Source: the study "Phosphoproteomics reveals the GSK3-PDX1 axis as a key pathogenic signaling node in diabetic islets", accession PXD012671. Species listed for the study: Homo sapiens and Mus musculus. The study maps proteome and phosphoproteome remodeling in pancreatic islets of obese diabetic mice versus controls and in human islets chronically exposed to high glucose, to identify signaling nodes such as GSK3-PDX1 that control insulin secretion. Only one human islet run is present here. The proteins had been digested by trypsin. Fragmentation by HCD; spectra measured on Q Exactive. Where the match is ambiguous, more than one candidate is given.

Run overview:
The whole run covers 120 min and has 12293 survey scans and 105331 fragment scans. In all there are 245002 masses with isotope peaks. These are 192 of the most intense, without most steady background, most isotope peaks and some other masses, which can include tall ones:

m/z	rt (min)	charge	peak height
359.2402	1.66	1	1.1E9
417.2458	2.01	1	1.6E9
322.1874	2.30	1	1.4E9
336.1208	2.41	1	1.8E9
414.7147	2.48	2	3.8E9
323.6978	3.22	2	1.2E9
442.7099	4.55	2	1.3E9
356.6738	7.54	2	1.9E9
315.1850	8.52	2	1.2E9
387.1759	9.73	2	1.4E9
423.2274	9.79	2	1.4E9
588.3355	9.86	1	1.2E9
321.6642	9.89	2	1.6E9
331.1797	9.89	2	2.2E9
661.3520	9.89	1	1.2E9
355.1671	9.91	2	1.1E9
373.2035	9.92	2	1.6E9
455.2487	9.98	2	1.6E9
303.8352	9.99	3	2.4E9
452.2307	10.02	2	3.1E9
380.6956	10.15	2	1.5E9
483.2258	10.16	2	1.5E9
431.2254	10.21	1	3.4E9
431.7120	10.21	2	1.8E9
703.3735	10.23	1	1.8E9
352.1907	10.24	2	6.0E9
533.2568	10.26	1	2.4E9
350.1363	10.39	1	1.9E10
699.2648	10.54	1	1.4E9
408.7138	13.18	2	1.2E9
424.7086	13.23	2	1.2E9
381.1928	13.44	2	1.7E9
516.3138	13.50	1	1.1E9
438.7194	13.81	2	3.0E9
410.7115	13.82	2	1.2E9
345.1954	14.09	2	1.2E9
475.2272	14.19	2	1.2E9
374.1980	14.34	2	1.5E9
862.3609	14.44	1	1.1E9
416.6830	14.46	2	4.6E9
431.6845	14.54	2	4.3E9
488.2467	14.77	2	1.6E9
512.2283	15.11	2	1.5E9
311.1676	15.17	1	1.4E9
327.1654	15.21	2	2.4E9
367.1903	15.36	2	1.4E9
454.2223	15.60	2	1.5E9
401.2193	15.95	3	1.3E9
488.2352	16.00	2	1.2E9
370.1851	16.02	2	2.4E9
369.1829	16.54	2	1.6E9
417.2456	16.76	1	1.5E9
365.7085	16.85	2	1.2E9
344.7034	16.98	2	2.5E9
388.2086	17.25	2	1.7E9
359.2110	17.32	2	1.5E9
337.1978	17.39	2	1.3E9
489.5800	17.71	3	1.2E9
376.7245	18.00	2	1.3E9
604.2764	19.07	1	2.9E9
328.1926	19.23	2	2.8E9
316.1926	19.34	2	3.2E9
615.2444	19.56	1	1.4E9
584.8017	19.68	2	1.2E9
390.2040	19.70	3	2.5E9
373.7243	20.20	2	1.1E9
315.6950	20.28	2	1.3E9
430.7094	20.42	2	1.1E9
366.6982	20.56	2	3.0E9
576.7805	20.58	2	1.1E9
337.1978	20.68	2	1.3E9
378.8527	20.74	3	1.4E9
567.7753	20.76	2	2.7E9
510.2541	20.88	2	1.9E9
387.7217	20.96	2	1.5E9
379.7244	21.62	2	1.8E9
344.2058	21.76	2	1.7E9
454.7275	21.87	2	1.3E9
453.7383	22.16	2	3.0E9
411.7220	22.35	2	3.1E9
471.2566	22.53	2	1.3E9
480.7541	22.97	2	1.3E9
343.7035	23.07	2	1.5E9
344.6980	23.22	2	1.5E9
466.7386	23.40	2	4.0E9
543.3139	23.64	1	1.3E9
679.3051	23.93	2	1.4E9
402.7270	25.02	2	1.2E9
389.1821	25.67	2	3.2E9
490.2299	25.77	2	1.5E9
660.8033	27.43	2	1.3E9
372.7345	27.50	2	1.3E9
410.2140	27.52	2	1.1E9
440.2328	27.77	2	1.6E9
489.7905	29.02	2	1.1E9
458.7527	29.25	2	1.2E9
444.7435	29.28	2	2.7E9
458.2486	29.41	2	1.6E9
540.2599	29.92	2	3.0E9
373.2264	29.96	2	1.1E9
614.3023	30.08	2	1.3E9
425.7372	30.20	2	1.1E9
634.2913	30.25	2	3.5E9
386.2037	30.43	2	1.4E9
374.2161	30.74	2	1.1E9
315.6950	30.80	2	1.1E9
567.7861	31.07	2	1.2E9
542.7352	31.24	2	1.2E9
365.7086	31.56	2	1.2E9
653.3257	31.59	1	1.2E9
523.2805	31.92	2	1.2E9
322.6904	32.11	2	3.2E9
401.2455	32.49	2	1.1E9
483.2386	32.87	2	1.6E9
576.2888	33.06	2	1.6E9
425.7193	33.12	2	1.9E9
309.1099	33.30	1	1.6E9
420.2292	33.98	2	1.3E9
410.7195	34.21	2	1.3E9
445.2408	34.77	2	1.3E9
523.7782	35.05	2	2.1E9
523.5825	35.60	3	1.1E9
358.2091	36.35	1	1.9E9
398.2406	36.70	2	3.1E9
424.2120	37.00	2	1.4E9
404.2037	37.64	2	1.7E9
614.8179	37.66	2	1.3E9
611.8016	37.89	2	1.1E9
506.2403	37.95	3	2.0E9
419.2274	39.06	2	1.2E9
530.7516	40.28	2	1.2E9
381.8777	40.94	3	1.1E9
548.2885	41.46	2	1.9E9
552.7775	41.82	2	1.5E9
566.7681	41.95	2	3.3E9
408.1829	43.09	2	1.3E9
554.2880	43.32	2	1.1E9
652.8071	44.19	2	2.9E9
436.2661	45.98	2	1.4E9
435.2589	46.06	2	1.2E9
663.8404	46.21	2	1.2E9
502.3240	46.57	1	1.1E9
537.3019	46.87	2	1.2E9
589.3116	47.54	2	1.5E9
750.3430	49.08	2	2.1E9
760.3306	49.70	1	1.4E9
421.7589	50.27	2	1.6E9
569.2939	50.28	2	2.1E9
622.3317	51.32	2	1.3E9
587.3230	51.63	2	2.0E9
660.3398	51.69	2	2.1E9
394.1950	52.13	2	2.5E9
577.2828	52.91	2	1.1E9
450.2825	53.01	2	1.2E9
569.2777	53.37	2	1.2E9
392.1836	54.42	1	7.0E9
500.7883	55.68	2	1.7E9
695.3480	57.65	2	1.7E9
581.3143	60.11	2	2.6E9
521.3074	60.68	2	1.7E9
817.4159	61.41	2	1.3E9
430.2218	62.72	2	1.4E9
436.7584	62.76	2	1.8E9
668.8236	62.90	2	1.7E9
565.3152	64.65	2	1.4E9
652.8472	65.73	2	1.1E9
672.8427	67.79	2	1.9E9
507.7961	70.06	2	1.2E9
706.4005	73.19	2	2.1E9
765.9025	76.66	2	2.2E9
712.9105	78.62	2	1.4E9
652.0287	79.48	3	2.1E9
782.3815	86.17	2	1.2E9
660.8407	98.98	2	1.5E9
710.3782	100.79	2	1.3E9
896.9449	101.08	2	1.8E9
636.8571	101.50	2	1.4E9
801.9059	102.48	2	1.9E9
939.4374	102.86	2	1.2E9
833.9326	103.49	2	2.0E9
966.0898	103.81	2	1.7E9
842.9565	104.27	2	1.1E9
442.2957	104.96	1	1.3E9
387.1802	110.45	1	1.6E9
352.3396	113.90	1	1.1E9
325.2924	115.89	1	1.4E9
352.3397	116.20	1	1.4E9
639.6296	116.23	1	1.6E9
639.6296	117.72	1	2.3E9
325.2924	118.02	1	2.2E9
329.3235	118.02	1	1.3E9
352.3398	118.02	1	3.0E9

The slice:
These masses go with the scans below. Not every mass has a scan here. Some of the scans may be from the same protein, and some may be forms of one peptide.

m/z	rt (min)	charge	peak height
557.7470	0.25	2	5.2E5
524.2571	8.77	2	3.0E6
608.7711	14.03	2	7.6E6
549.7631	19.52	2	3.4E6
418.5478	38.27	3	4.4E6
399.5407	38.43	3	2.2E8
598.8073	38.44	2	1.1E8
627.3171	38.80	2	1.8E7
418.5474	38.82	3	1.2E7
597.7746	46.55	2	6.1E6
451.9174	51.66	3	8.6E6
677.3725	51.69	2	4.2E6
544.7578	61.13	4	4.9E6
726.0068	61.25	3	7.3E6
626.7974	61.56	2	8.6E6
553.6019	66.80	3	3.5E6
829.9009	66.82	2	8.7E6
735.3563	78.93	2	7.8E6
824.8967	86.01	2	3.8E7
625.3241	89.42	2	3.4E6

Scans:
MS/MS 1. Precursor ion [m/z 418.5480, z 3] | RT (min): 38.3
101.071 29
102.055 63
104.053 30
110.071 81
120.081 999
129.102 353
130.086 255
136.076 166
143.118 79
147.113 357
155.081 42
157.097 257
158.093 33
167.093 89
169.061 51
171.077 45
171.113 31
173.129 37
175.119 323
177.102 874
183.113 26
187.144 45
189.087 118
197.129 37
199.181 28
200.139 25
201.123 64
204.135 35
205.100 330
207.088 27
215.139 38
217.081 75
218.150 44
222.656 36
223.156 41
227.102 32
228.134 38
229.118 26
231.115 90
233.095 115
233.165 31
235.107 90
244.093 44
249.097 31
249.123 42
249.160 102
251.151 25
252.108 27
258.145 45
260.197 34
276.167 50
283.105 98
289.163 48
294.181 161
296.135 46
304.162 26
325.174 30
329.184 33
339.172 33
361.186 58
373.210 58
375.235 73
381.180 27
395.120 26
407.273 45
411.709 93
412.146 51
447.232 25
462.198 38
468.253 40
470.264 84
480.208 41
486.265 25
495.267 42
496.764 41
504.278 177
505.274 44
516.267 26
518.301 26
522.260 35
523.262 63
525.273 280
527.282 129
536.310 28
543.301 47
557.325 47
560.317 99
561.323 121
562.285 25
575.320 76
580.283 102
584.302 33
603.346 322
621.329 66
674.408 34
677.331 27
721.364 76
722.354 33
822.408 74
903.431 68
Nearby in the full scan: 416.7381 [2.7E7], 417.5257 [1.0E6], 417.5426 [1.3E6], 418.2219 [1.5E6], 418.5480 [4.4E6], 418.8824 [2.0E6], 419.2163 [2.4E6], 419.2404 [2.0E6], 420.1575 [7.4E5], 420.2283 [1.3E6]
Labelled peaks:
- 147.113: y1 +K
- 373.210: y3 +PE
- 470.264: y4 +P
- 527.282: y5 +G
- 721.364: y6 +H[Carbamidomethyl]
- 361.186: y6++
- 822.408: y7 +T
- 411.709: y7++
- 468.253: y8++ +I
- 496.764: y9++ +G
- 525.273: y10++ +G
- 205.100: b2 +GF
- 129.102: y1-H2O
- 130.086: y1-NH3
- 258.145: y2-H2O
- 516.267: y10-H2O++
- 177.102: a2
- 143.118: int GI-CO
- 155.081: int GP
- 171.113: int GI
- 187.144: int IT-CO
- 197.129: int IT-H2O
- 215.139: int IT
- 227.102: int PE
- 228.134: int GGI
- 252.108: int H[Carbamidomethyl]G
- 296.135: int TH[Carbamidomethyl]
- 329.184: int GGIT
- 381.180: int GPPE
- 102.055: Imm-E
- 110.071: Imm-H
- 120.081: Imm-F
First choice: GFGGITH[Carbamidomethyl]GPPEK
Chance of being right: 0.75
Runners-up: none
From: Very long-chain specific acyl-CoA dehydrogenase, mitochondrial (ACADVL, P49748), if the peptide is right

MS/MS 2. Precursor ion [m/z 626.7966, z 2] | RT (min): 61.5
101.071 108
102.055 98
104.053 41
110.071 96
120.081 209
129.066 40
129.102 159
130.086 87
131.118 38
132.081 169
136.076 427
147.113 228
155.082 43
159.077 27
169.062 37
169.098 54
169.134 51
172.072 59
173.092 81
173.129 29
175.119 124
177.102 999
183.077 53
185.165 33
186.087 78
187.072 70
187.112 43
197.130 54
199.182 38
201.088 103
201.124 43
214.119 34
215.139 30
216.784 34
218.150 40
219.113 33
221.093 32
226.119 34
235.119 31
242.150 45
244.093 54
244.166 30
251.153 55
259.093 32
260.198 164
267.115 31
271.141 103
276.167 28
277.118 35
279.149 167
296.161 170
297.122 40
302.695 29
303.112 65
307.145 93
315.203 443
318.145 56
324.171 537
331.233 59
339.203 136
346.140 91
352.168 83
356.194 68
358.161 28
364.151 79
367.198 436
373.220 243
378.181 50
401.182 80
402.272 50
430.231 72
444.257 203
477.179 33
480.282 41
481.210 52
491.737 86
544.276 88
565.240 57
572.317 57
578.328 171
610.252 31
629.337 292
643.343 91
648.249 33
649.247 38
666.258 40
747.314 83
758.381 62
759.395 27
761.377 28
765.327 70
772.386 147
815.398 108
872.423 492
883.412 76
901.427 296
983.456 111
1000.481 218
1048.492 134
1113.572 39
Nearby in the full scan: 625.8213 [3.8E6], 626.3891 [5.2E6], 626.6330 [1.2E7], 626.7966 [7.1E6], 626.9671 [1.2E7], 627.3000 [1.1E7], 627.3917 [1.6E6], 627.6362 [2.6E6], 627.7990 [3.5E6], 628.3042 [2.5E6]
Labelled peaks:
- 147.113: y1 +K
- 218.150: y2 +A
- 315.203: y3 +P
- 430.231: y4 +D
- 544.276: y5 +N
- 643.343: y6 +V
- 772.386: y7 +E
- 901.427: y8 +E
- 1048.492: y9 +F
- 352.168: b2 +[Carbamidomethyl]-FF
- 481.210: b3 +E
- 610.252: b4 +E
- 129.102: y1-H2O
- 130.086: y1-NH3
- 201.124: y2-NH3
- 378.181: y7-NH3++
- 883.412: y8-H2O
- 177.102: a1
- 324.171: a2
- 358.161: int EEV
- 102.055: Imm-E
- 120.081: Imm-F
First choice: [Carbamidomethyl]-FFEEVNDPAK
Chance of being right: 0.85
Runners-up: none
From: Very long-chain specific acyl-CoA dehydrogenase, mitochondrial (ACADVL, P49748)

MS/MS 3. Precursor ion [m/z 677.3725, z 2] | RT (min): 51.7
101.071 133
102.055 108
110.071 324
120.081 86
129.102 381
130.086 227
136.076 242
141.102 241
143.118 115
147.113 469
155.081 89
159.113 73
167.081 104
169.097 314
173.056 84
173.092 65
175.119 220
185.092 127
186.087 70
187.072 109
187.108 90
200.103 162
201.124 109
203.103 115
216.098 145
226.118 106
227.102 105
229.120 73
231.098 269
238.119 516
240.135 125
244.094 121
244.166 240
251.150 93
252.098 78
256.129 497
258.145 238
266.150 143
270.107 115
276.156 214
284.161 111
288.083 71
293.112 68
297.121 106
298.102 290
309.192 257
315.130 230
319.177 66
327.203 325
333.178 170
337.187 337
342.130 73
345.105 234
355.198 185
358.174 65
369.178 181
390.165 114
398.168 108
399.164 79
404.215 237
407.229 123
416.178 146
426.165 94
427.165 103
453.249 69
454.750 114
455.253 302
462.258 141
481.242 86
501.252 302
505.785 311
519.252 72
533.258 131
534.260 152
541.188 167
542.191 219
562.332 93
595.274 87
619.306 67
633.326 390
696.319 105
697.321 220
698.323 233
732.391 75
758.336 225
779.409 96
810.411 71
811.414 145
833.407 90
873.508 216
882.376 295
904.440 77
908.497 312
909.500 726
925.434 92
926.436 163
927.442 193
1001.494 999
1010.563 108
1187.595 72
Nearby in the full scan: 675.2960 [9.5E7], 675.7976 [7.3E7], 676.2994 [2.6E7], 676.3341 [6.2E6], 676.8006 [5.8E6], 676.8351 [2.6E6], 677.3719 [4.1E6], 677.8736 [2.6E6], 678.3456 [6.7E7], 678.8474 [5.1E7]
Labelled peaks:
- 147.113: y1 +K
- 276.156: y2 +E
- 462.258: y4 +SV
- 873.508: y8
- 1010.563: y9 +H
- 505.785: y9++
- 562.332: y10++ +L
- 231.098: b2 +TE
- 481.242: b4 +LH
- 779.409: b7 +GQL
- 129.102: y1-H2O
- 130.086: y1-NH3
- 258.145: y2-H2O
- 203.103: a2
- 453.249: a4
- 101.071: Imm-Q
- 102.055: Imm-E
- 110.071: Imm-H
First choice: TELHGQLISVEK
Chance of being right: 0.99
Runners-up: none
From: SAFB-like transcription modulator (SLTM, Q9NWH9)
Likely co-fragmented peptide: APSVPAAEPEYPK [z=2] - b2 169.097, y2 244.166, b3 256.129, b4 355.198, y3 407.229, y5 633.326, y7 833.407, y8 904.440, y9 1001.494, y11 1187.595

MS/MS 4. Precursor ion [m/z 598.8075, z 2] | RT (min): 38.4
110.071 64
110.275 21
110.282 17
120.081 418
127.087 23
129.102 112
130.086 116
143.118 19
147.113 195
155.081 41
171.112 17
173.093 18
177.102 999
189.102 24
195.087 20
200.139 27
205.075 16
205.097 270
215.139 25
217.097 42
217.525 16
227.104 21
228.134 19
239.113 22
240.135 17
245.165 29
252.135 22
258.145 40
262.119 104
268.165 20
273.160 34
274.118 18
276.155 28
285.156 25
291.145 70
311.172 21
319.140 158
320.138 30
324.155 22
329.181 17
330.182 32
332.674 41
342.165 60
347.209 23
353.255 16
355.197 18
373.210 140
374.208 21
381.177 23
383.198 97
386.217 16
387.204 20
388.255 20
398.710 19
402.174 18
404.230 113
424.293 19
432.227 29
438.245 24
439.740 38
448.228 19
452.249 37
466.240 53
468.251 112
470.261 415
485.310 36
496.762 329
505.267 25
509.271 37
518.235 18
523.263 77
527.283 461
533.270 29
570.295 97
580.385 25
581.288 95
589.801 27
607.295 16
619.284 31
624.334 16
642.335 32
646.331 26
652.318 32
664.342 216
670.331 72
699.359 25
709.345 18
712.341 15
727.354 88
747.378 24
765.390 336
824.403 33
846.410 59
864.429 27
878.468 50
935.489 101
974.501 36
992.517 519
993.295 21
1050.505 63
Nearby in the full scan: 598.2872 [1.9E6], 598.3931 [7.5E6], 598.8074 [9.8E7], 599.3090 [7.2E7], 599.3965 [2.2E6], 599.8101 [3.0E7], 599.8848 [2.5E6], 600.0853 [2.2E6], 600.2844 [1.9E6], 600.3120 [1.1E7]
Labelled peaks:
- 147.113: y1 +K
- 276.155: y2 +E
- 373.210: y3 +P
- 470.261: y4 +P
- 527.283: y5 +G
- 664.342: y6 +H
- 332.674: y6++
- 765.390: y7 +T
- 383.198: y7++
- 878.468: y8 +I
- 439.740: y8++
- 935.489: y9 +G
- 468.251: y9++
- 992.517: y10 +G
- 496.762: y10++
- 570.295: y11++ +F
- 205.097: b2 +GF
- 262.119: b3 +G
- 319.140: b4 +G
- 432.227: b5 +I
- 533.270: b6 +T
- 670.331: b7 +H
- 727.354: b8 +G
- 824.403: b9 +P
- 1050.505: b11 +PE
- 129.102: y1-H2O
- 130.086: y1-NH3
- 258.145: y2-H2O
- 355.197: y3-H2O
- 452.249: y4-H2O
- 509.271: y5-H2O
- 646.331: y6-H2O
- 747.378: y7-H2O
- 974.501: y10-H2O
- 652.318: b7-H2O
- 709.345: b8-H2O
- 177.102: a2
- 291.145: a4
- 404.230: a5
- 642.335: a7
- 699.359: a8
- 589.801: precursor-H2O++
- 127.087: int GP-CO
- 143.118: int GI-CO
- 155.081: int GP
- 171.112: int GI
- 195.087: int HG
- 215.139: int IT
- 227.104: int PE
- 228.134: int GGI
- 239.113: int TH
- 252.135: int GPP
- 324.155: int PPE
- 329.181: int GGIT
- 381.177: int GPPE
- 110.071: Imm-H
- 120.081: Imm-F
First choice: GFGGITHGPPEK
Chance of being right: 0.99
Runners-up: none
From: Very long-chain specific acyl-CoA dehydrogenase, mitochondrial (ACADVL, P49748)

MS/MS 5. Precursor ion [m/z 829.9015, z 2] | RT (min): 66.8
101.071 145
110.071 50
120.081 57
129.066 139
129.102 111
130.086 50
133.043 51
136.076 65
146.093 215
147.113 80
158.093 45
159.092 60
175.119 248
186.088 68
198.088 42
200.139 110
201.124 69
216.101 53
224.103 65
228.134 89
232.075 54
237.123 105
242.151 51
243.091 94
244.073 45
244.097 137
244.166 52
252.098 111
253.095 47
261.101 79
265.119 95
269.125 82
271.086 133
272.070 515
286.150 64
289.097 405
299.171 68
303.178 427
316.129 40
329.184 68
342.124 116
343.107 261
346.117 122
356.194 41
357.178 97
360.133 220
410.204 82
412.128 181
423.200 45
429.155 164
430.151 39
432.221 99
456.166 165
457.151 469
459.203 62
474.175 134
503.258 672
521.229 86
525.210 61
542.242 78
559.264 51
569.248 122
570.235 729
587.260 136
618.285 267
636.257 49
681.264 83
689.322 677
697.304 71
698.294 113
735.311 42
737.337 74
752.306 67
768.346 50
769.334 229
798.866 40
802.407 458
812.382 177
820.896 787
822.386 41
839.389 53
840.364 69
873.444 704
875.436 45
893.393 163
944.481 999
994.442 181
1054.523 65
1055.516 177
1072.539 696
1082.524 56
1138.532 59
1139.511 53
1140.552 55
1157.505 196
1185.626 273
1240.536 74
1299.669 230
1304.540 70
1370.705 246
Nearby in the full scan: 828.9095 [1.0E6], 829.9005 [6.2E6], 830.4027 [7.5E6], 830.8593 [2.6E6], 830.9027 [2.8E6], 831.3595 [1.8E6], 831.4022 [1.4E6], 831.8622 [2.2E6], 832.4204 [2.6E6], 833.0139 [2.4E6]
Labelled peaks:
- 175.119: y1 +R
- 303.178: y2 +Q
- 432.221: y3 +E
- 503.258: y4 +A
- 618.285: y5 +D
- 689.322: y6 +A
- 802.407: y7 +I
- 873.444: y8 +A
- 944.481: y9 +A
- 1072.539: y10 +Q
- 1185.626: y11 +L
- 1299.669: y12 +N
- 1370.705: y13 +A
- 289.097: b2 +QC[Carbamidomethyl]
- 360.133: b3 +A
- 474.175: b4 +N
- 587.260: b5 +L
- 158.093: y1-NH3
- 286.150: y2-NH3
- 1054.523: y10-H2O
- 1055.516: y10-NH3
- 271.086: b2-H2O
- 272.070: b2-NH3
- 342.124: b3-H2O
- 343.107: b3-NH3
- 456.166: b4-H2O
- 457.151: b4-NH3
- 569.248: b5-H2O
- 570.235: b5-NH3
- 697.304: b6-H2O
- 698.294: b6-NH3
- 768.346: b7-H2O
- 769.334: b7-NH3
- 839.389: b8-H2O
- 840.364: b8-NH3
- 1138.532: b11-H2O
- 1139.511: b11-NH3
- 101.071: a1
- 261.101: a2
- 559.264: a5
- 820.896: precursor-H2O++
- 186.088: int AN
- 200.139: int NL-CO
- 228.134: int NL
- 232.075: int C[Carbamidomethyl]A
- 242.151: int LQ
- 299.171: int ANL
- 346.117: int C[Carbamidomethyl]AN
- 356.194: int NLQ
- 459.203: int C[Carbamidomethyl]ANL
- 133.043: Imm-C(cam)
First choice: QC[Carbamidomethyl]ANLQAAIADAEQR
Chance of being right: 0.99
Runners-up: none
From: Keratin, type II cytoskeletal 6B (KRT6B, P04259) (or a close relative), a common contaminant

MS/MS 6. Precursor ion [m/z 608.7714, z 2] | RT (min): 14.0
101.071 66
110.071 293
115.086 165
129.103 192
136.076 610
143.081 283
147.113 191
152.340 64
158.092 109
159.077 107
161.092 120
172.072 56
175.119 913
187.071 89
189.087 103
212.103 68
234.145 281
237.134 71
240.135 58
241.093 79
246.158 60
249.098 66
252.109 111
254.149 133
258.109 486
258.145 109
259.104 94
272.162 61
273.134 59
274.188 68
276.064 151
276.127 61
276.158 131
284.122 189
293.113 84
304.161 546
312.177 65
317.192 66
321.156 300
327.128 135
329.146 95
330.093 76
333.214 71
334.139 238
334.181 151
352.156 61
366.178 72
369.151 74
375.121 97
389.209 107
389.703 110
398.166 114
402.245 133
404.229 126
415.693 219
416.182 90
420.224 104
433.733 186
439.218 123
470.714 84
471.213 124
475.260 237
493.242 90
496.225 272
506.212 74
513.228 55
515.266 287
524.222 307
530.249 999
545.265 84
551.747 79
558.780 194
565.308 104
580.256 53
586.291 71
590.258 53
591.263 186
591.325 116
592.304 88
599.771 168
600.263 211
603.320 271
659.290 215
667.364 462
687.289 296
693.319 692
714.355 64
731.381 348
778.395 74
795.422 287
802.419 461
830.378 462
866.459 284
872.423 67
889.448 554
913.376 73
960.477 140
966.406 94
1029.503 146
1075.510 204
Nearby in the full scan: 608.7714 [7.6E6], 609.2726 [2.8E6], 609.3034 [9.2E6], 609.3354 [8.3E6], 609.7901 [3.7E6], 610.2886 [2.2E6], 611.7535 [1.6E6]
Labelled peaks:
- 175.119: y1 +R
- 304.161: y2 +E
- 693.319: y5 +YPE
- 830.378: y6 +H
- 415.693: y6++
- 551.747: y9++ +GSQ
- 580.256: y10++ +G
- 172.072: b3 +GGG
- 259.104: b4 +S
- 524.222: b6 +QH
- 687.289: b7 +Y
- 913.376: b9 +PE
- 158.092: y1-NH3
- 416.182: y3-NH3
- 513.228: y4-NH3
- 470.714: y7-H2O++
- 471.213: y7-NH3++
- 241.093: b4-H2O
- 369.151: b5-H2O
- 506.212: b6-H2O
- 496.225: a6
- 659.290: a7
- 600.263: precursor-NH3++
- 101.071: Imm-Q
- 110.071: Imm-H
- 136.076: Imm-Y
First choice: GGGSQHYPEER
Chance of being right: 0.99
Runners-up: none
From: SAFB-like transcription modulator (SLTM, Q9NWH9)
Likely co-fragmented peptide: TSYAQHQQVR [z=2] - b2 189.087, y2 274.188, y3 402.245, y5 667.364, y6 795.422, y7 866.459

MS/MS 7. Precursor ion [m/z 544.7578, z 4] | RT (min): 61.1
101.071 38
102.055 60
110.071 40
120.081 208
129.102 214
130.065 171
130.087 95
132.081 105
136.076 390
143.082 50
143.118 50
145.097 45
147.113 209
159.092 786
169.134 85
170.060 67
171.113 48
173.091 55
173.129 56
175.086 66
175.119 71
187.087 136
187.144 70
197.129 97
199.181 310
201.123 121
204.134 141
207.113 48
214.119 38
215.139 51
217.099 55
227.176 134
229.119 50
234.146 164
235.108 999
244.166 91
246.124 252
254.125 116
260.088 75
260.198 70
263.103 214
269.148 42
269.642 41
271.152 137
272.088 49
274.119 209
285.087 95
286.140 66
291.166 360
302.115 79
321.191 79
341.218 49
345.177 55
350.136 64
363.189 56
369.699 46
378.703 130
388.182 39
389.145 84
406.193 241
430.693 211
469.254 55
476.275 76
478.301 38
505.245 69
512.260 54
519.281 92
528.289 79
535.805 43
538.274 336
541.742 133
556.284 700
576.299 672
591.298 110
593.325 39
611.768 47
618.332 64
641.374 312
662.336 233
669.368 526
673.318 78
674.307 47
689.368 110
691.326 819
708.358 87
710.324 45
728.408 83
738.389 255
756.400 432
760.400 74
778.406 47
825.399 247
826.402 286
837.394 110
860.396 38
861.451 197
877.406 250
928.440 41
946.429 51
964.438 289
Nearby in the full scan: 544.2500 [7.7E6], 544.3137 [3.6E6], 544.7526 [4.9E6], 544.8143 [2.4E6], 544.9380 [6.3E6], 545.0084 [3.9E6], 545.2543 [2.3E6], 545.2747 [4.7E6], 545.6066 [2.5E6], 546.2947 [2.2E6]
Labelled peaks:
- 147.113: y1 +K
- 260.198: y2 +I
- 204.134: y3++ +F
- 478.301: y4 +A
- 593.325: y5 +D
- 708.358: y6 +D
- 837.394: y7 +E
- 512.260: y9++ +SV
- 710.324: b6
- 541.742: b10++
- 129.102: y1-H2O
- 130.087: y1-NH3
- 576.299: y5-NH3
- 691.326: y6-NH3
- 611.768: b12-H2O++
- 102.055: Imm-E
- 110.071: Imm-H
- 120.081: Imm-F
First choice: KHEADELSGDASVEDDAFIK
Chance of being right: 0.99
Runners-up: none
From: SAFB-like transcription modulator (SLTM, Q9NWH9)
Likely co-fragmented peptide: NRPTSISWDGLDSGK [z=3] - b2 271.152, y3 291.166, y4 406.193, b4 469.254, y5 519.281, b5 556.284, b6 669.368, b7 756.400, y8 877.406, y9 964.438

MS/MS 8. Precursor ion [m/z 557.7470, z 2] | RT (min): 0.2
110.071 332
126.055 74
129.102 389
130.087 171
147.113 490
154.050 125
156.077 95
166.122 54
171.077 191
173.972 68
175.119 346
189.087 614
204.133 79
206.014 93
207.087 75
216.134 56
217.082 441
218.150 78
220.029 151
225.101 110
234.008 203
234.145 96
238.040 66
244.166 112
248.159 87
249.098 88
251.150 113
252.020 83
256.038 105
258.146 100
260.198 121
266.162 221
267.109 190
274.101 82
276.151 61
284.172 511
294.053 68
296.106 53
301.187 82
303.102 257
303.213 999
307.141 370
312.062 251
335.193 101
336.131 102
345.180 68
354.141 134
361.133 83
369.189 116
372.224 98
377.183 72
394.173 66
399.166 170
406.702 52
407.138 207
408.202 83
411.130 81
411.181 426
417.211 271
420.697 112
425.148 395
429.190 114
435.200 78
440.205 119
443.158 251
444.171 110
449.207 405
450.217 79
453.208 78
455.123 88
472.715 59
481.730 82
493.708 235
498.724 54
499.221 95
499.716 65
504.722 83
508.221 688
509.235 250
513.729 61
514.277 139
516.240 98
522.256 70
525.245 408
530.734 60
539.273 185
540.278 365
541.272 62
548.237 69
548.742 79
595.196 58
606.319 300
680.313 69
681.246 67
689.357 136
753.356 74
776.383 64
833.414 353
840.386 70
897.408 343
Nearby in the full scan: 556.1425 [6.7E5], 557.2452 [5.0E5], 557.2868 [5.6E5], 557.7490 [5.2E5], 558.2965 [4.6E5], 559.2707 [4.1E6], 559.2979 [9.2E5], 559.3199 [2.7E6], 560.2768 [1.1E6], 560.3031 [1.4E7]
Labelled peaks:
- 175.119: y1 +R
- 303.213: y2 +K
- 606.319: y5 +STD
- 753.356: y6 +M[Oxidation]
- 377.183: y6++
- 840.386: y7 +S
- 420.697: y7++
- 897.408: y8 +G
- 449.207: y8++
- 513.729: y9++ +E
- 217.082: b2 +SE
- 274.101: b3 +G
- 361.133: b4 +S
- 595.196: b6 +M[Oxidation]S
- 689.357: y6-CH4SO
- 345.180: y6-CH4SO++
- 776.383: y7-CH4SO
- 833.414: y8-CH4SO
- 417.211: y8-CH4SO++
- 440.205: y8-H2O++
- 481.730: y9-CH4SO++
- 504.722: y9-H2O++
- 444.171: b5-CH4SO
- 189.087: a2
- 525.245: precursor-CH4SO++
- 548.237: precursor-H2O++
- 548.742: precursor-H2O++ isotope
First choice: SEGSM[Oxidation]STDKR via the M+1 peak
Chance of being right: 0.99
Runners-up: none
From: SAFB-like transcription modulator (SLTM, Q9NWH9)

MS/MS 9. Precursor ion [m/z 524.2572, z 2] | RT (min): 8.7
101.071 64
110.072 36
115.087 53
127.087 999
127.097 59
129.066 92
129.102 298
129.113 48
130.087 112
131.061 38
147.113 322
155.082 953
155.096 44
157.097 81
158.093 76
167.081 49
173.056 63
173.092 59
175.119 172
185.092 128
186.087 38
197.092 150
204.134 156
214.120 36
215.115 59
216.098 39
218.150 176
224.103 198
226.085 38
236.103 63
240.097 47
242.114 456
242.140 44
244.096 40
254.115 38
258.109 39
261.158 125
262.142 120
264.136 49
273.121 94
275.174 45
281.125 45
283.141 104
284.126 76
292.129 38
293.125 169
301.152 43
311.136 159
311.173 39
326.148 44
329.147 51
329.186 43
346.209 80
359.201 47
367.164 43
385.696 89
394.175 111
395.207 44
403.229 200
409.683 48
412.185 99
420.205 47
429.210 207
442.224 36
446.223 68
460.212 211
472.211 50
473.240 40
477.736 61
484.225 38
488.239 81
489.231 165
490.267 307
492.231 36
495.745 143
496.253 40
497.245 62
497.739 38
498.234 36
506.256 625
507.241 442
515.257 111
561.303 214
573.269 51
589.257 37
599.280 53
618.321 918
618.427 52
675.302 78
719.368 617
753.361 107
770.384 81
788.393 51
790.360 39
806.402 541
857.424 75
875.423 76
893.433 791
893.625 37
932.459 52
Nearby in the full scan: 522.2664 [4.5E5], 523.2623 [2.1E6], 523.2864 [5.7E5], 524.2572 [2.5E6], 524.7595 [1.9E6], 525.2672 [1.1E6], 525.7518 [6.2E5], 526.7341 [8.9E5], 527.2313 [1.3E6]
Labelled peaks:
- 147.113: y1 +K
- 218.150: y2 +A
- 346.209: y3 +Q
- 403.229: y4 +G
- 490.267: y5 +S
- 561.303: y6 +A
- 618.321: y7 +G
- 719.368: y8 +T
- 806.402: y9 +S
- 893.433: y10 +S
- 495.745: y11++ +P
- 155.082: b2 +GP
- 242.114: b3 +S
- 329.147: b4 +S
- 129.102: y1-H2O
- 130.087: y1-NH3
- 329.186: y3-NH3
- 473.240: y5-NH3
- 301.152: y7-NH3++
- 788.393: y9-H2O
- 875.423: y10-H2O
- 224.103: b3-H2O
- 311.136: b4-H2O
- 412.185: b5-H2O
- 127.087: a2
- 214.120: a3
- 515.257: precursor-H2O++
- 129.066: int GA
- 157.097: int PS-CO
- 158.093: int GQ-CO
- 167.081: int PS-H2O
- 185.092: int PS
- 186.087: int GQ
- 216.098: int GAS
- 273.121: int SGQ
- 101.071: Imm-Q
First choice: GPSSTGASGQAK
Chance of being right: 0.99
Runners-up: none
From: SAFB-like transcription modulator (SLTM, Q9NWH9)

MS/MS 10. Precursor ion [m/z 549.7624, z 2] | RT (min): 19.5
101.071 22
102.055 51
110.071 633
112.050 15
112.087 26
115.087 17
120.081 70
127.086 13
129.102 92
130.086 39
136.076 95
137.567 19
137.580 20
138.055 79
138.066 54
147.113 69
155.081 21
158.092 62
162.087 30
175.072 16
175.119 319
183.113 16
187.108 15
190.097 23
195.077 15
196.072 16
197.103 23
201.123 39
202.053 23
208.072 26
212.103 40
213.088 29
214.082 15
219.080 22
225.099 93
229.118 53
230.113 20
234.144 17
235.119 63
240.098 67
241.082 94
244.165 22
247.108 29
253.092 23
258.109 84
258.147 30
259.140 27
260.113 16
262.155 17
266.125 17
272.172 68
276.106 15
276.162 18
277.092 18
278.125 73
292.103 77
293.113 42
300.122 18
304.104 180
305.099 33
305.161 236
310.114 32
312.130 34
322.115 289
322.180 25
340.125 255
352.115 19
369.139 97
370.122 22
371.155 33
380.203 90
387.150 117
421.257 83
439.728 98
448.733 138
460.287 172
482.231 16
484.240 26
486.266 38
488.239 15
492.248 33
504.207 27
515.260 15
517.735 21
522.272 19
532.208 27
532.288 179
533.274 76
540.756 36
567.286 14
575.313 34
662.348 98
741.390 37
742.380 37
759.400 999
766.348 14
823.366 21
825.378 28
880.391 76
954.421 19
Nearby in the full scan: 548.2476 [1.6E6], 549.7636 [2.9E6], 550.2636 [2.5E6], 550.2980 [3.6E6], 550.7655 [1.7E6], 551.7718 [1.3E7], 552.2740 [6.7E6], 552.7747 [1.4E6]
Labelled peaks:
- 175.119: y1 +R
- 460.287: y4 +ALT
- 575.313: y5 +D
- 662.348: y6 +S
- 759.400: y7 +P
- 380.203: y7++
- 448.733: y8++ +H
- 492.248: y9++ +S
- 340.125: b3 +DSH
- 823.366: b8
- 158.092: y1-NH3
- 259.140: y2-NH3
- 741.390: y7-H2O
- 742.380: y7-NH3
- 439.728: y8-H2O++
- 322.115: b3-H2O
- 175.072: a2
- 312.130: a3
- 540.756: precursor-H2O++
- 197.103: int SH-CO
- 225.099: int SH
- 235.119: int HP
- 371.155: int PSDA
- 484.240: int PSDAL
- 110.071: Imm-H
- 112.087: Imm-R-NH3
First choice: DSHPSDALTR
Chance of being right: 0.99
Runners-up: none
From: Very long-chain specific acyl-CoA dehydrogenase, mitochondrial (ACADVL, P49748)

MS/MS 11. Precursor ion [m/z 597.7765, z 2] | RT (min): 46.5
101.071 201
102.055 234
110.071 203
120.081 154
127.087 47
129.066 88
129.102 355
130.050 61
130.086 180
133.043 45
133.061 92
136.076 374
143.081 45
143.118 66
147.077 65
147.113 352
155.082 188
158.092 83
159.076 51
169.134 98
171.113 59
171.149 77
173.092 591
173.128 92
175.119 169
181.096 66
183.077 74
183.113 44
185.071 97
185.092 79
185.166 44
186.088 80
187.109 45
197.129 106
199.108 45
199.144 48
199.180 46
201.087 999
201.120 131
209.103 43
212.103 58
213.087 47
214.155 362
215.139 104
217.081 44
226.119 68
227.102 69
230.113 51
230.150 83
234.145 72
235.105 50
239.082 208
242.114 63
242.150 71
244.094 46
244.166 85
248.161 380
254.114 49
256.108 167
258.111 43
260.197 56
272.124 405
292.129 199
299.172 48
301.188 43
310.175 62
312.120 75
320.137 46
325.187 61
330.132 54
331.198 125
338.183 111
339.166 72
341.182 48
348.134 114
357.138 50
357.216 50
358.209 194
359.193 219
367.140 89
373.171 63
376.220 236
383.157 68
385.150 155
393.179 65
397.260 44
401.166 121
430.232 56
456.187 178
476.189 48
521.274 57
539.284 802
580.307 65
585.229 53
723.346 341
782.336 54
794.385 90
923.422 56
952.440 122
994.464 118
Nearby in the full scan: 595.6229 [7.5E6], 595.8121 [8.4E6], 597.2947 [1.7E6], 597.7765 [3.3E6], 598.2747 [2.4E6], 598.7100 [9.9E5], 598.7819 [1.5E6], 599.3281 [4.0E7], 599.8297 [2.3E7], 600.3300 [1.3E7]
Labelled peaks:
- 147.113: y1 +K
- 248.161: y2 +T
- 376.220: y3 +Q
- 539.284: y4 +Y
- 794.385: y6 +S[Dehydrated]W
- 923.422: y7 +E
- 994.464: y8 +A
- 201.087: b2 +AE
- 272.124: b3 +A
- 401.166: b4 +E
- 129.102: y1-H2O
- 130.086: y1-NH3
- 230.150: y2-H2O
- 358.209: y3-H2O
- 359.193: y3-NH3
- 521.274: y4-H2O
- 183.077: b2-H2O
- 254.114: b3-H2O
- 383.157: b4-H2O
- 173.092: a2
- 373.171: a4
- 212.103: int QT-H2O
- 230.113: int QT
- 256.108: int S[Dehydrated]W
- 292.129: int YQ
- 312.120: int EAE-H2O
- 330.132: int EAE
- 367.140: int ES[Dehydrated]W-H2O
- 385.150: int ES[Dehydrated]W
- 393.179: int YQT
- 456.187: int AES[Dehydrated]W
- 101.071: Imm-Q
- 102.055: Imm-E
- 136.076: Imm-Y
First choice: AEAES[Dehydrated]WYQTK
Chance of being right: 0.85
Runners-up: none
From: Keratin, type II cytoskeletal 6B (KRT6B, P04259) (or a close relative), a common contaminant

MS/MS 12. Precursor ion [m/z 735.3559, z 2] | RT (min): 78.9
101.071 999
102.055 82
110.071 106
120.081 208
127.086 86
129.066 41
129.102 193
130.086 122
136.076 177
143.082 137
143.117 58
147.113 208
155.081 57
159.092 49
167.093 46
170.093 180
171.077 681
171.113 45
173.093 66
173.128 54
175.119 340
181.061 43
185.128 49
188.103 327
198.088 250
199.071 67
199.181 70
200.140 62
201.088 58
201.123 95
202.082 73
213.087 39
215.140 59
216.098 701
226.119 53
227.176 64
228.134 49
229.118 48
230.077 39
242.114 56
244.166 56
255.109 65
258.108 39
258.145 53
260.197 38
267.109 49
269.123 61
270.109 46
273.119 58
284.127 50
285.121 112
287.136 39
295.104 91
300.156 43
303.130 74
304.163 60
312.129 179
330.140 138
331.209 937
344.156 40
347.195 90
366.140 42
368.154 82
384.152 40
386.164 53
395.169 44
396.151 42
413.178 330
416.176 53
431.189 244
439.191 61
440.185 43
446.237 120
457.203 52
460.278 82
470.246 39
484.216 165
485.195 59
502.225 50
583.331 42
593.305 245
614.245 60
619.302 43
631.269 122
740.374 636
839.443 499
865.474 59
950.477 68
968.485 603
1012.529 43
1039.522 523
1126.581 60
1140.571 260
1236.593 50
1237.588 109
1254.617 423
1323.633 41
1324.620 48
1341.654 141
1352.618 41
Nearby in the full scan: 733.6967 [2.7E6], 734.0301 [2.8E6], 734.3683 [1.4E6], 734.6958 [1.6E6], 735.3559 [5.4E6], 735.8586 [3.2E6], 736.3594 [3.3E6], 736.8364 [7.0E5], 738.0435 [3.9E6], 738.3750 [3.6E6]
Labelled peaks:
- 175.119: y1 +R
- 331.209: y3 +GV
- 446.237: y4 +D
- 593.305: y5 +F
- 740.374: y6 +F
- 839.443: y7 +V
- 968.485: y8 +E
- 1039.522: y9 +A
- 1140.571: y10 +T
- 1254.617: y11 +N
- 1341.654: y12 +S
- 129.066: b1 +[Carbamidomethyl]-A
- 216.098: b2 +S
- 330.140: b3 +N
- 431.189: b4 +T
- 502.225: b5 +A
- 631.269: b6 +E
- 950.477: y8-H2O
- 1236.593: y11-H2O
- 1237.588: y11-NH3
- 619.302: y11-NH3++
- 1323.633: y12-H2O
- 1324.620: y12-NH3
- 198.088: b2-H2O
- 312.129: b3-H2O
- 413.178: b4-H2O
- 484.216: b5-H2O
- 485.195: b5-NH3
- 614.245: b6-NH3
- 101.071: a1
- 188.103: a2
- 155.081: int TA-H2O
- 173.093: int TA
- 201.088: int AE
- 201.123: int EV-CO
- 202.082: int SN
- 229.118: int EV
- 269.123: int NTA-H2O
- 285.121: int SNT-H2O
- 287.136: int NTA
- 300.156: int AEV
- 303.130: int SNT
- 416.176: int NTAE
- 102.055: Imm-E
- 120.081: Imm-F
First choice: [Carbamidomethyl]-ASNTAEVFFDGVR
Chance of being right: 0.85
Runners-up: none
From: Very long-chain specific acyl-CoA dehydrogenase, mitochondrial (ACADVL, P49748)

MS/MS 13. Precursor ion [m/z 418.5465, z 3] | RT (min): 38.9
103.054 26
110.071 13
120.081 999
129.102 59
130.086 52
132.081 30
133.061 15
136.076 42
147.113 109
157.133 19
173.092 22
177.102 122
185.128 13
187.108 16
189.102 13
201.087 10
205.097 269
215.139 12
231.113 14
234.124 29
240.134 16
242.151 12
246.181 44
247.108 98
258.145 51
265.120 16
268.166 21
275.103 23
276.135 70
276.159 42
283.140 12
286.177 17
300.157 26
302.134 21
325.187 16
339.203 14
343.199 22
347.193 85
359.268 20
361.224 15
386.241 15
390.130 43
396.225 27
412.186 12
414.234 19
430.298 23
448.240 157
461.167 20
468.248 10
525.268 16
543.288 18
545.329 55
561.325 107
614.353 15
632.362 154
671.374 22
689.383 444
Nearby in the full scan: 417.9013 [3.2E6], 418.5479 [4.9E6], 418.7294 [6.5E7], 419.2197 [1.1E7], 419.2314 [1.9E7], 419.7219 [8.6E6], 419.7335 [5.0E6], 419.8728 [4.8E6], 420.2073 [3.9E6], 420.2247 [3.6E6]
Labelled peaks:
- 147.113: y1 +K
- 276.159: y2 +E
- 187.108: y3++ +P
- 468.248: y8++
- 525.268: y10++ +GG
- 205.097: b2 +GF
- 129.102: y1-H2O
- 130.086: y1-NH3
- 258.145: y2-H2O
- 177.102: a2
- 234.124: a3
- 215.139: int IT
- 110.071: Imm-H
- 120.081: Imm-F
First choice: GFGGITH[Carbamidomethyl]GPPEK
Chance of being right: 0.35
Runners-up: none
From: Very long-chain specific acyl-CoA dehydrogenase, mitochondrial (ACADVL, P49748), if the peptide is right

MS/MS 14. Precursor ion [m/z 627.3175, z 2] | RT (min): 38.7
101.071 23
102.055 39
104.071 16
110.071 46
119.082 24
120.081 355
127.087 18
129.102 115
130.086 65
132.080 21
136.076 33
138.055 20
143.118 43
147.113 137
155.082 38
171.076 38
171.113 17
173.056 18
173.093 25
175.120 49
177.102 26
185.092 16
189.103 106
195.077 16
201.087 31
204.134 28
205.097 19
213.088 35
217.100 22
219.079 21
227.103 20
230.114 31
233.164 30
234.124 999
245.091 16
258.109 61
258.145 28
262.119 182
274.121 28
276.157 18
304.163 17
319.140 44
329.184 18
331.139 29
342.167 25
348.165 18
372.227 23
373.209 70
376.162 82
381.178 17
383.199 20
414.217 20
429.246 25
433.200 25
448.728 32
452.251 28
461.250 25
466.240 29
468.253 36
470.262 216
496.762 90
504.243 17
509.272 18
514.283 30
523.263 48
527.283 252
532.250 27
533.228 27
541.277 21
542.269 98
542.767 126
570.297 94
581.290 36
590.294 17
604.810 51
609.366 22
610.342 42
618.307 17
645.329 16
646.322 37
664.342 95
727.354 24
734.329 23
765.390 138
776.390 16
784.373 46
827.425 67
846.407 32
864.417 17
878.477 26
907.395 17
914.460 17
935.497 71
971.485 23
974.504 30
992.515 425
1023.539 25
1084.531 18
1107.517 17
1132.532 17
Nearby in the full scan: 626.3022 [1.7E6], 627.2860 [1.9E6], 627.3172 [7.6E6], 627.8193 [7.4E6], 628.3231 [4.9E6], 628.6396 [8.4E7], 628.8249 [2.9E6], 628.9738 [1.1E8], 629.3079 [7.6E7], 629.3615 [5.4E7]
Against scan 4, the neutral mass is about 57.02 Da heavier. The peaks in common include that scan's y7, y7++, y8, y9, y9++, y10, y10++ and y11++. Moved by the same mass: that scan's b2 to 262.119, b3 to 319.140, b4 to 376.162, b6 to 590.294, b7 to 727.354.
Labelled peaks:
- 147.113: y1 +K
- 276.157: y2 +E
- 373.209: y3 +P
- 470.262: y4 +P
- 527.283: y5 +G
- 664.342: y6 +H
- 765.390: y7 +T
- 383.199: y7++
- 878.477: y8 +I
- 935.497: y9 +G
- 468.253: y9++
- 992.515: y10 +G
- 496.762: y10++
- 570.297: y11++ +F
- 262.119: b2 +[Carbamidomethyl]-GF
- 319.140: b3 +G
- 376.162: b4 +G
- 590.294: b6 +IT
- 727.354: b7 +H
- 784.373: b8 +G
- 1107.517: b11 +PPE
- 129.102: y1-H2O
- 130.086: y1-NH3
- 258.145: y2-H2O
- 452.251: y4-H2O
- 509.272: y5-H2O
- 974.504: y10-H2O
- 234.124: a2
- 348.165: a4
- 618.307: precursor-H2O++
- 127.087: int GP-CO
- 143.118: int GI-CO
- 155.082: int GP
- 171.113: int GI
- 177.102: int FG-CO
- 205.097: int FG
- 227.103: int PE
- 329.184: int GGIT
- 381.178: int GPPE
- 102.055: Imm-E
- 110.071: Imm-H
- 120.081: Imm-F
First choice: [Carbamidomethyl]-GFGGITHGPPEK
Chance of being right: 0.80
Runners-up: none
From: Very long-chain specific acyl-CoA dehydrogenase, mitochondrial (ACADVL, P49748), if the peptide is right

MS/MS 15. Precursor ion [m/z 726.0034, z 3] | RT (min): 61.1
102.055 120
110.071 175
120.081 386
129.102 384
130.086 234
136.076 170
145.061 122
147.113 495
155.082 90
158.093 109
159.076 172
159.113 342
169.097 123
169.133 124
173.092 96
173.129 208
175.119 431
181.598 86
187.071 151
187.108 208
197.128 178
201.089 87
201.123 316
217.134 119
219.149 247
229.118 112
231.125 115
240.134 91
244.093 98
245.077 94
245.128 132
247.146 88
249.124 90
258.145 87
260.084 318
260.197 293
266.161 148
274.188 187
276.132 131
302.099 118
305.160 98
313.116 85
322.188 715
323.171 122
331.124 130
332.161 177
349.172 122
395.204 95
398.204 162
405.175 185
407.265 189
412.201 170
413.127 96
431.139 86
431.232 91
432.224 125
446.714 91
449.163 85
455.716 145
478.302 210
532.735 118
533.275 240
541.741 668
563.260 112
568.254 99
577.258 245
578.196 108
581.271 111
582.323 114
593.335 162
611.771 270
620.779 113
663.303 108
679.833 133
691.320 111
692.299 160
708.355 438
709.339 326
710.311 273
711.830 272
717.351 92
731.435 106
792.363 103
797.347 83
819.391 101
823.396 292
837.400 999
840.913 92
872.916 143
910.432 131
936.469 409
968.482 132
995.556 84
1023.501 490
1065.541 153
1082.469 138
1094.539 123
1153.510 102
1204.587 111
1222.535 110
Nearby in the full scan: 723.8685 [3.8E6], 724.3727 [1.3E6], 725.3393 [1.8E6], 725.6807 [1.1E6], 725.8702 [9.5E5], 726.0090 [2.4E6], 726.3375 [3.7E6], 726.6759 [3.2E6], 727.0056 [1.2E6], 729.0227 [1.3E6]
Same neutral mass as scan 7, at another charge and at about the same time. Recurring here: that scan's b6, b10++, y1, y2, y4, y5, y6 and y7.
Labelled peaks:
- 147.113: y1 +K
- 260.197: y2 +I
- 407.265: y3 +F
- 478.302: y4 +A
- 593.335: y5 +D
- 708.355: y6 +D
- 837.400: y7 +E
- 936.469: y8 +V
- 1023.501: y9 +S
- 1094.539: y10 +A
- 266.161: b2 +KH
- 395.204: b3 +E
- 581.271: b5 +AD
- 710.311: b6 +E
- 823.396: b7 +L
- 412.201: b7++
- 910.432: b8 +S
- 455.716: b8++
- 1082.469: b10 +GD
- 541.741: b10++
- 1153.510: b11 +A
- 577.258: b11++
- 620.779: b12++ +S
- 129.102: y1-H2O
- 130.086: y1-NH3
- 819.391: y7-H2O
- 563.260: b5-H2O
- 692.299: b6-H2O
- 446.714: b8-H2O++
- 532.735: b10-H2O++
- 568.254: b11-H2O++
- 1222.535: b12-H2O
- 611.771: b12-H2O++
- 145.061: int SG
- 159.076: int AS
- 159.113: int SV-CO
- 169.097: int SV-H2O
- 173.092: int EA-CO
- 173.129: int LS-CO
- 187.071: int AD
- 187.108: int SV
- 201.089: int EA
- 201.123: int LS
- 229.118: int VE
- 240.134: int LSG-H2O
- 244.093: int GDA
- 245.077: int DE
- 258.145: int LSG
- 302.099: int DDA
- 331.124: int SGDA
- 431.139: int EDDA
- 102.055: Imm-E
- 110.071: Imm-H
- 120.081: Imm-F
First choice: KHEADELSGDASVEDDAFIK
Chance of being right: 0.99
Runners-up: none
From: SAFB-like transcription modulator (SLTM, Q9NWH9)

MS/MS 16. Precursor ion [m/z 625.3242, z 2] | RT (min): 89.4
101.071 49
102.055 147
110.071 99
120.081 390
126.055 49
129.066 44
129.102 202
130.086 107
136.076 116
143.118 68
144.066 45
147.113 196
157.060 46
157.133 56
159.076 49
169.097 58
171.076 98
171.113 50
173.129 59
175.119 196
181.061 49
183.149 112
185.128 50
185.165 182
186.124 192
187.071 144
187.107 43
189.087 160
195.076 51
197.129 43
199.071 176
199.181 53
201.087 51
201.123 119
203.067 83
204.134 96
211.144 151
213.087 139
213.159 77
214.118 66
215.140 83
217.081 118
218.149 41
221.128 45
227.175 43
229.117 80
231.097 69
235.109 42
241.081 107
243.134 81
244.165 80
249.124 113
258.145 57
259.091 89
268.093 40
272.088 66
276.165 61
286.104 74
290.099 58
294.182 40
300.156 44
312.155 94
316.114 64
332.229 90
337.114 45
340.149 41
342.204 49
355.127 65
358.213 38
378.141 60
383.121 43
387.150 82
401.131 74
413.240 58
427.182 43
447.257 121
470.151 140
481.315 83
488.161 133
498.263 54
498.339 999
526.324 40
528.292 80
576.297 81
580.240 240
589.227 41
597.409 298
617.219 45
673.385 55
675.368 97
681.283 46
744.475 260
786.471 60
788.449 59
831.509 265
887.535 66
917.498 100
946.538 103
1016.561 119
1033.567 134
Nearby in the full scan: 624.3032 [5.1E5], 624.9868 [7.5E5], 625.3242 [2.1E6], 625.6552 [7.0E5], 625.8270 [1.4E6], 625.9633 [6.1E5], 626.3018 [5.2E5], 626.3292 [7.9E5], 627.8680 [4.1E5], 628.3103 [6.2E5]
Labelled peaks:
- 175.119: y1 +R
- 498.339: y4 +PLL
- 597.409: y5 +V
- 744.475: y6 +F
- 831.509: y7 +S
- 946.538: y8 +D
- 1033.567: y9 +S
- 217.081: b2 +ES
- 481.315: y4-NH3
- 199.071: b2-H2O
- 286.104: b3-H2O
- 401.131: b4-H2O
- 488.161: b5-H2O
- 102.055: a1
- 189.087: a2
- 272.088: int SSD-H2O
- 290.099: int SSD
- 120.081: Imm-F
First choice: ESSDSFVPLLR
Chance of being right: 0.99
Runners-up: none
From: Polypeptide N-acetylgalactosaminyltransferase 12 (GALNT12, Q8IXK2)

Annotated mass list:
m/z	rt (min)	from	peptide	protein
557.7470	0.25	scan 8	SEGSM[Oxidation]STDKR via the M+1 peak	SLTM
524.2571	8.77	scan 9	GPSSTGASGQAK	SLTM
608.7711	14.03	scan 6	GGGSQHYPEER	SLTM
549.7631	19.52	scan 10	DSHPSDALTR	ACADVL
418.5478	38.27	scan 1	GFGGITH[Carbamidomethyl]GPPEK (uncertain)	ACADVL, if the peptide is right
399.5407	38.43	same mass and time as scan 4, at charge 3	GFGGITHGPPEK	ACADVL
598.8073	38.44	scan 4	GFGGITHGPPEK	ACADVL
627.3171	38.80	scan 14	[Carbamidomethyl]-GFGGITHGPPEK (uncertain)	ACADVL, if the peptide is right
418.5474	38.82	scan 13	GFGGITH[Carbamidomethyl]GPPEK (only a guess)	ACADVL, if the peptide is right
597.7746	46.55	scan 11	AEAES[Dehydrated]WYQTK	KRT6B (or a close relative), a contaminant
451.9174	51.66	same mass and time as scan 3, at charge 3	TELHGQLISVEK	SLTM
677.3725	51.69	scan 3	TELHGQLISVEK	SLTM
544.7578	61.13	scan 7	KHEADELSGDASVEDDAFIK	SLTM
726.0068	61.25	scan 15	KHEADELSGDASVEDDAFIK	SLTM
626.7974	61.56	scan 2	[Carbamidomethyl]-FFEEVNDPAK	ACADVL
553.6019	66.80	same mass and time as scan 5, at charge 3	QC[Carbamidomethyl]ANLQAAIADAEQR	KRT6B (or a close relative), a contaminant
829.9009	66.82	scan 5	QC[Carbamidomethyl]ANLQAAIADAEQR	KRT6B (or a close relative), a contaminant
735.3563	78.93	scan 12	[Carbamidomethyl]-ASNTAEVFFDGVR	ACADVL
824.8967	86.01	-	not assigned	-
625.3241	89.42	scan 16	ESSDSFVPLLR	GALNT12

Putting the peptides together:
- Scans 2, 4, 10 and 12: 4 peptides of Very long-chain specific acyl-CoA dehydrogenase, mitochondrial (ACADVL, P49748). These scans cover residues 53-62, 112-121, 287-298 and 304-316 of its 655 residues. Scans 1, 13 and 14 may belong here too.
- Scans 3, 6, 7, 8, 9 and 15: 5 peptides of SAFB-like transcription modulator (SLTM, Q9NWH9). These scans cover residues 86-105, 341-352, 448-459, 885-894 and 941-951 of its 1034 residues.
- Scans 5 and 11: 2 peptides of Keratin, type II cytoskeletal 6B (KRT6B, P04259), a common contaminant. These scans cover residues 350-359 and 401-415 of its 564 residues. Each could also come from a close relative.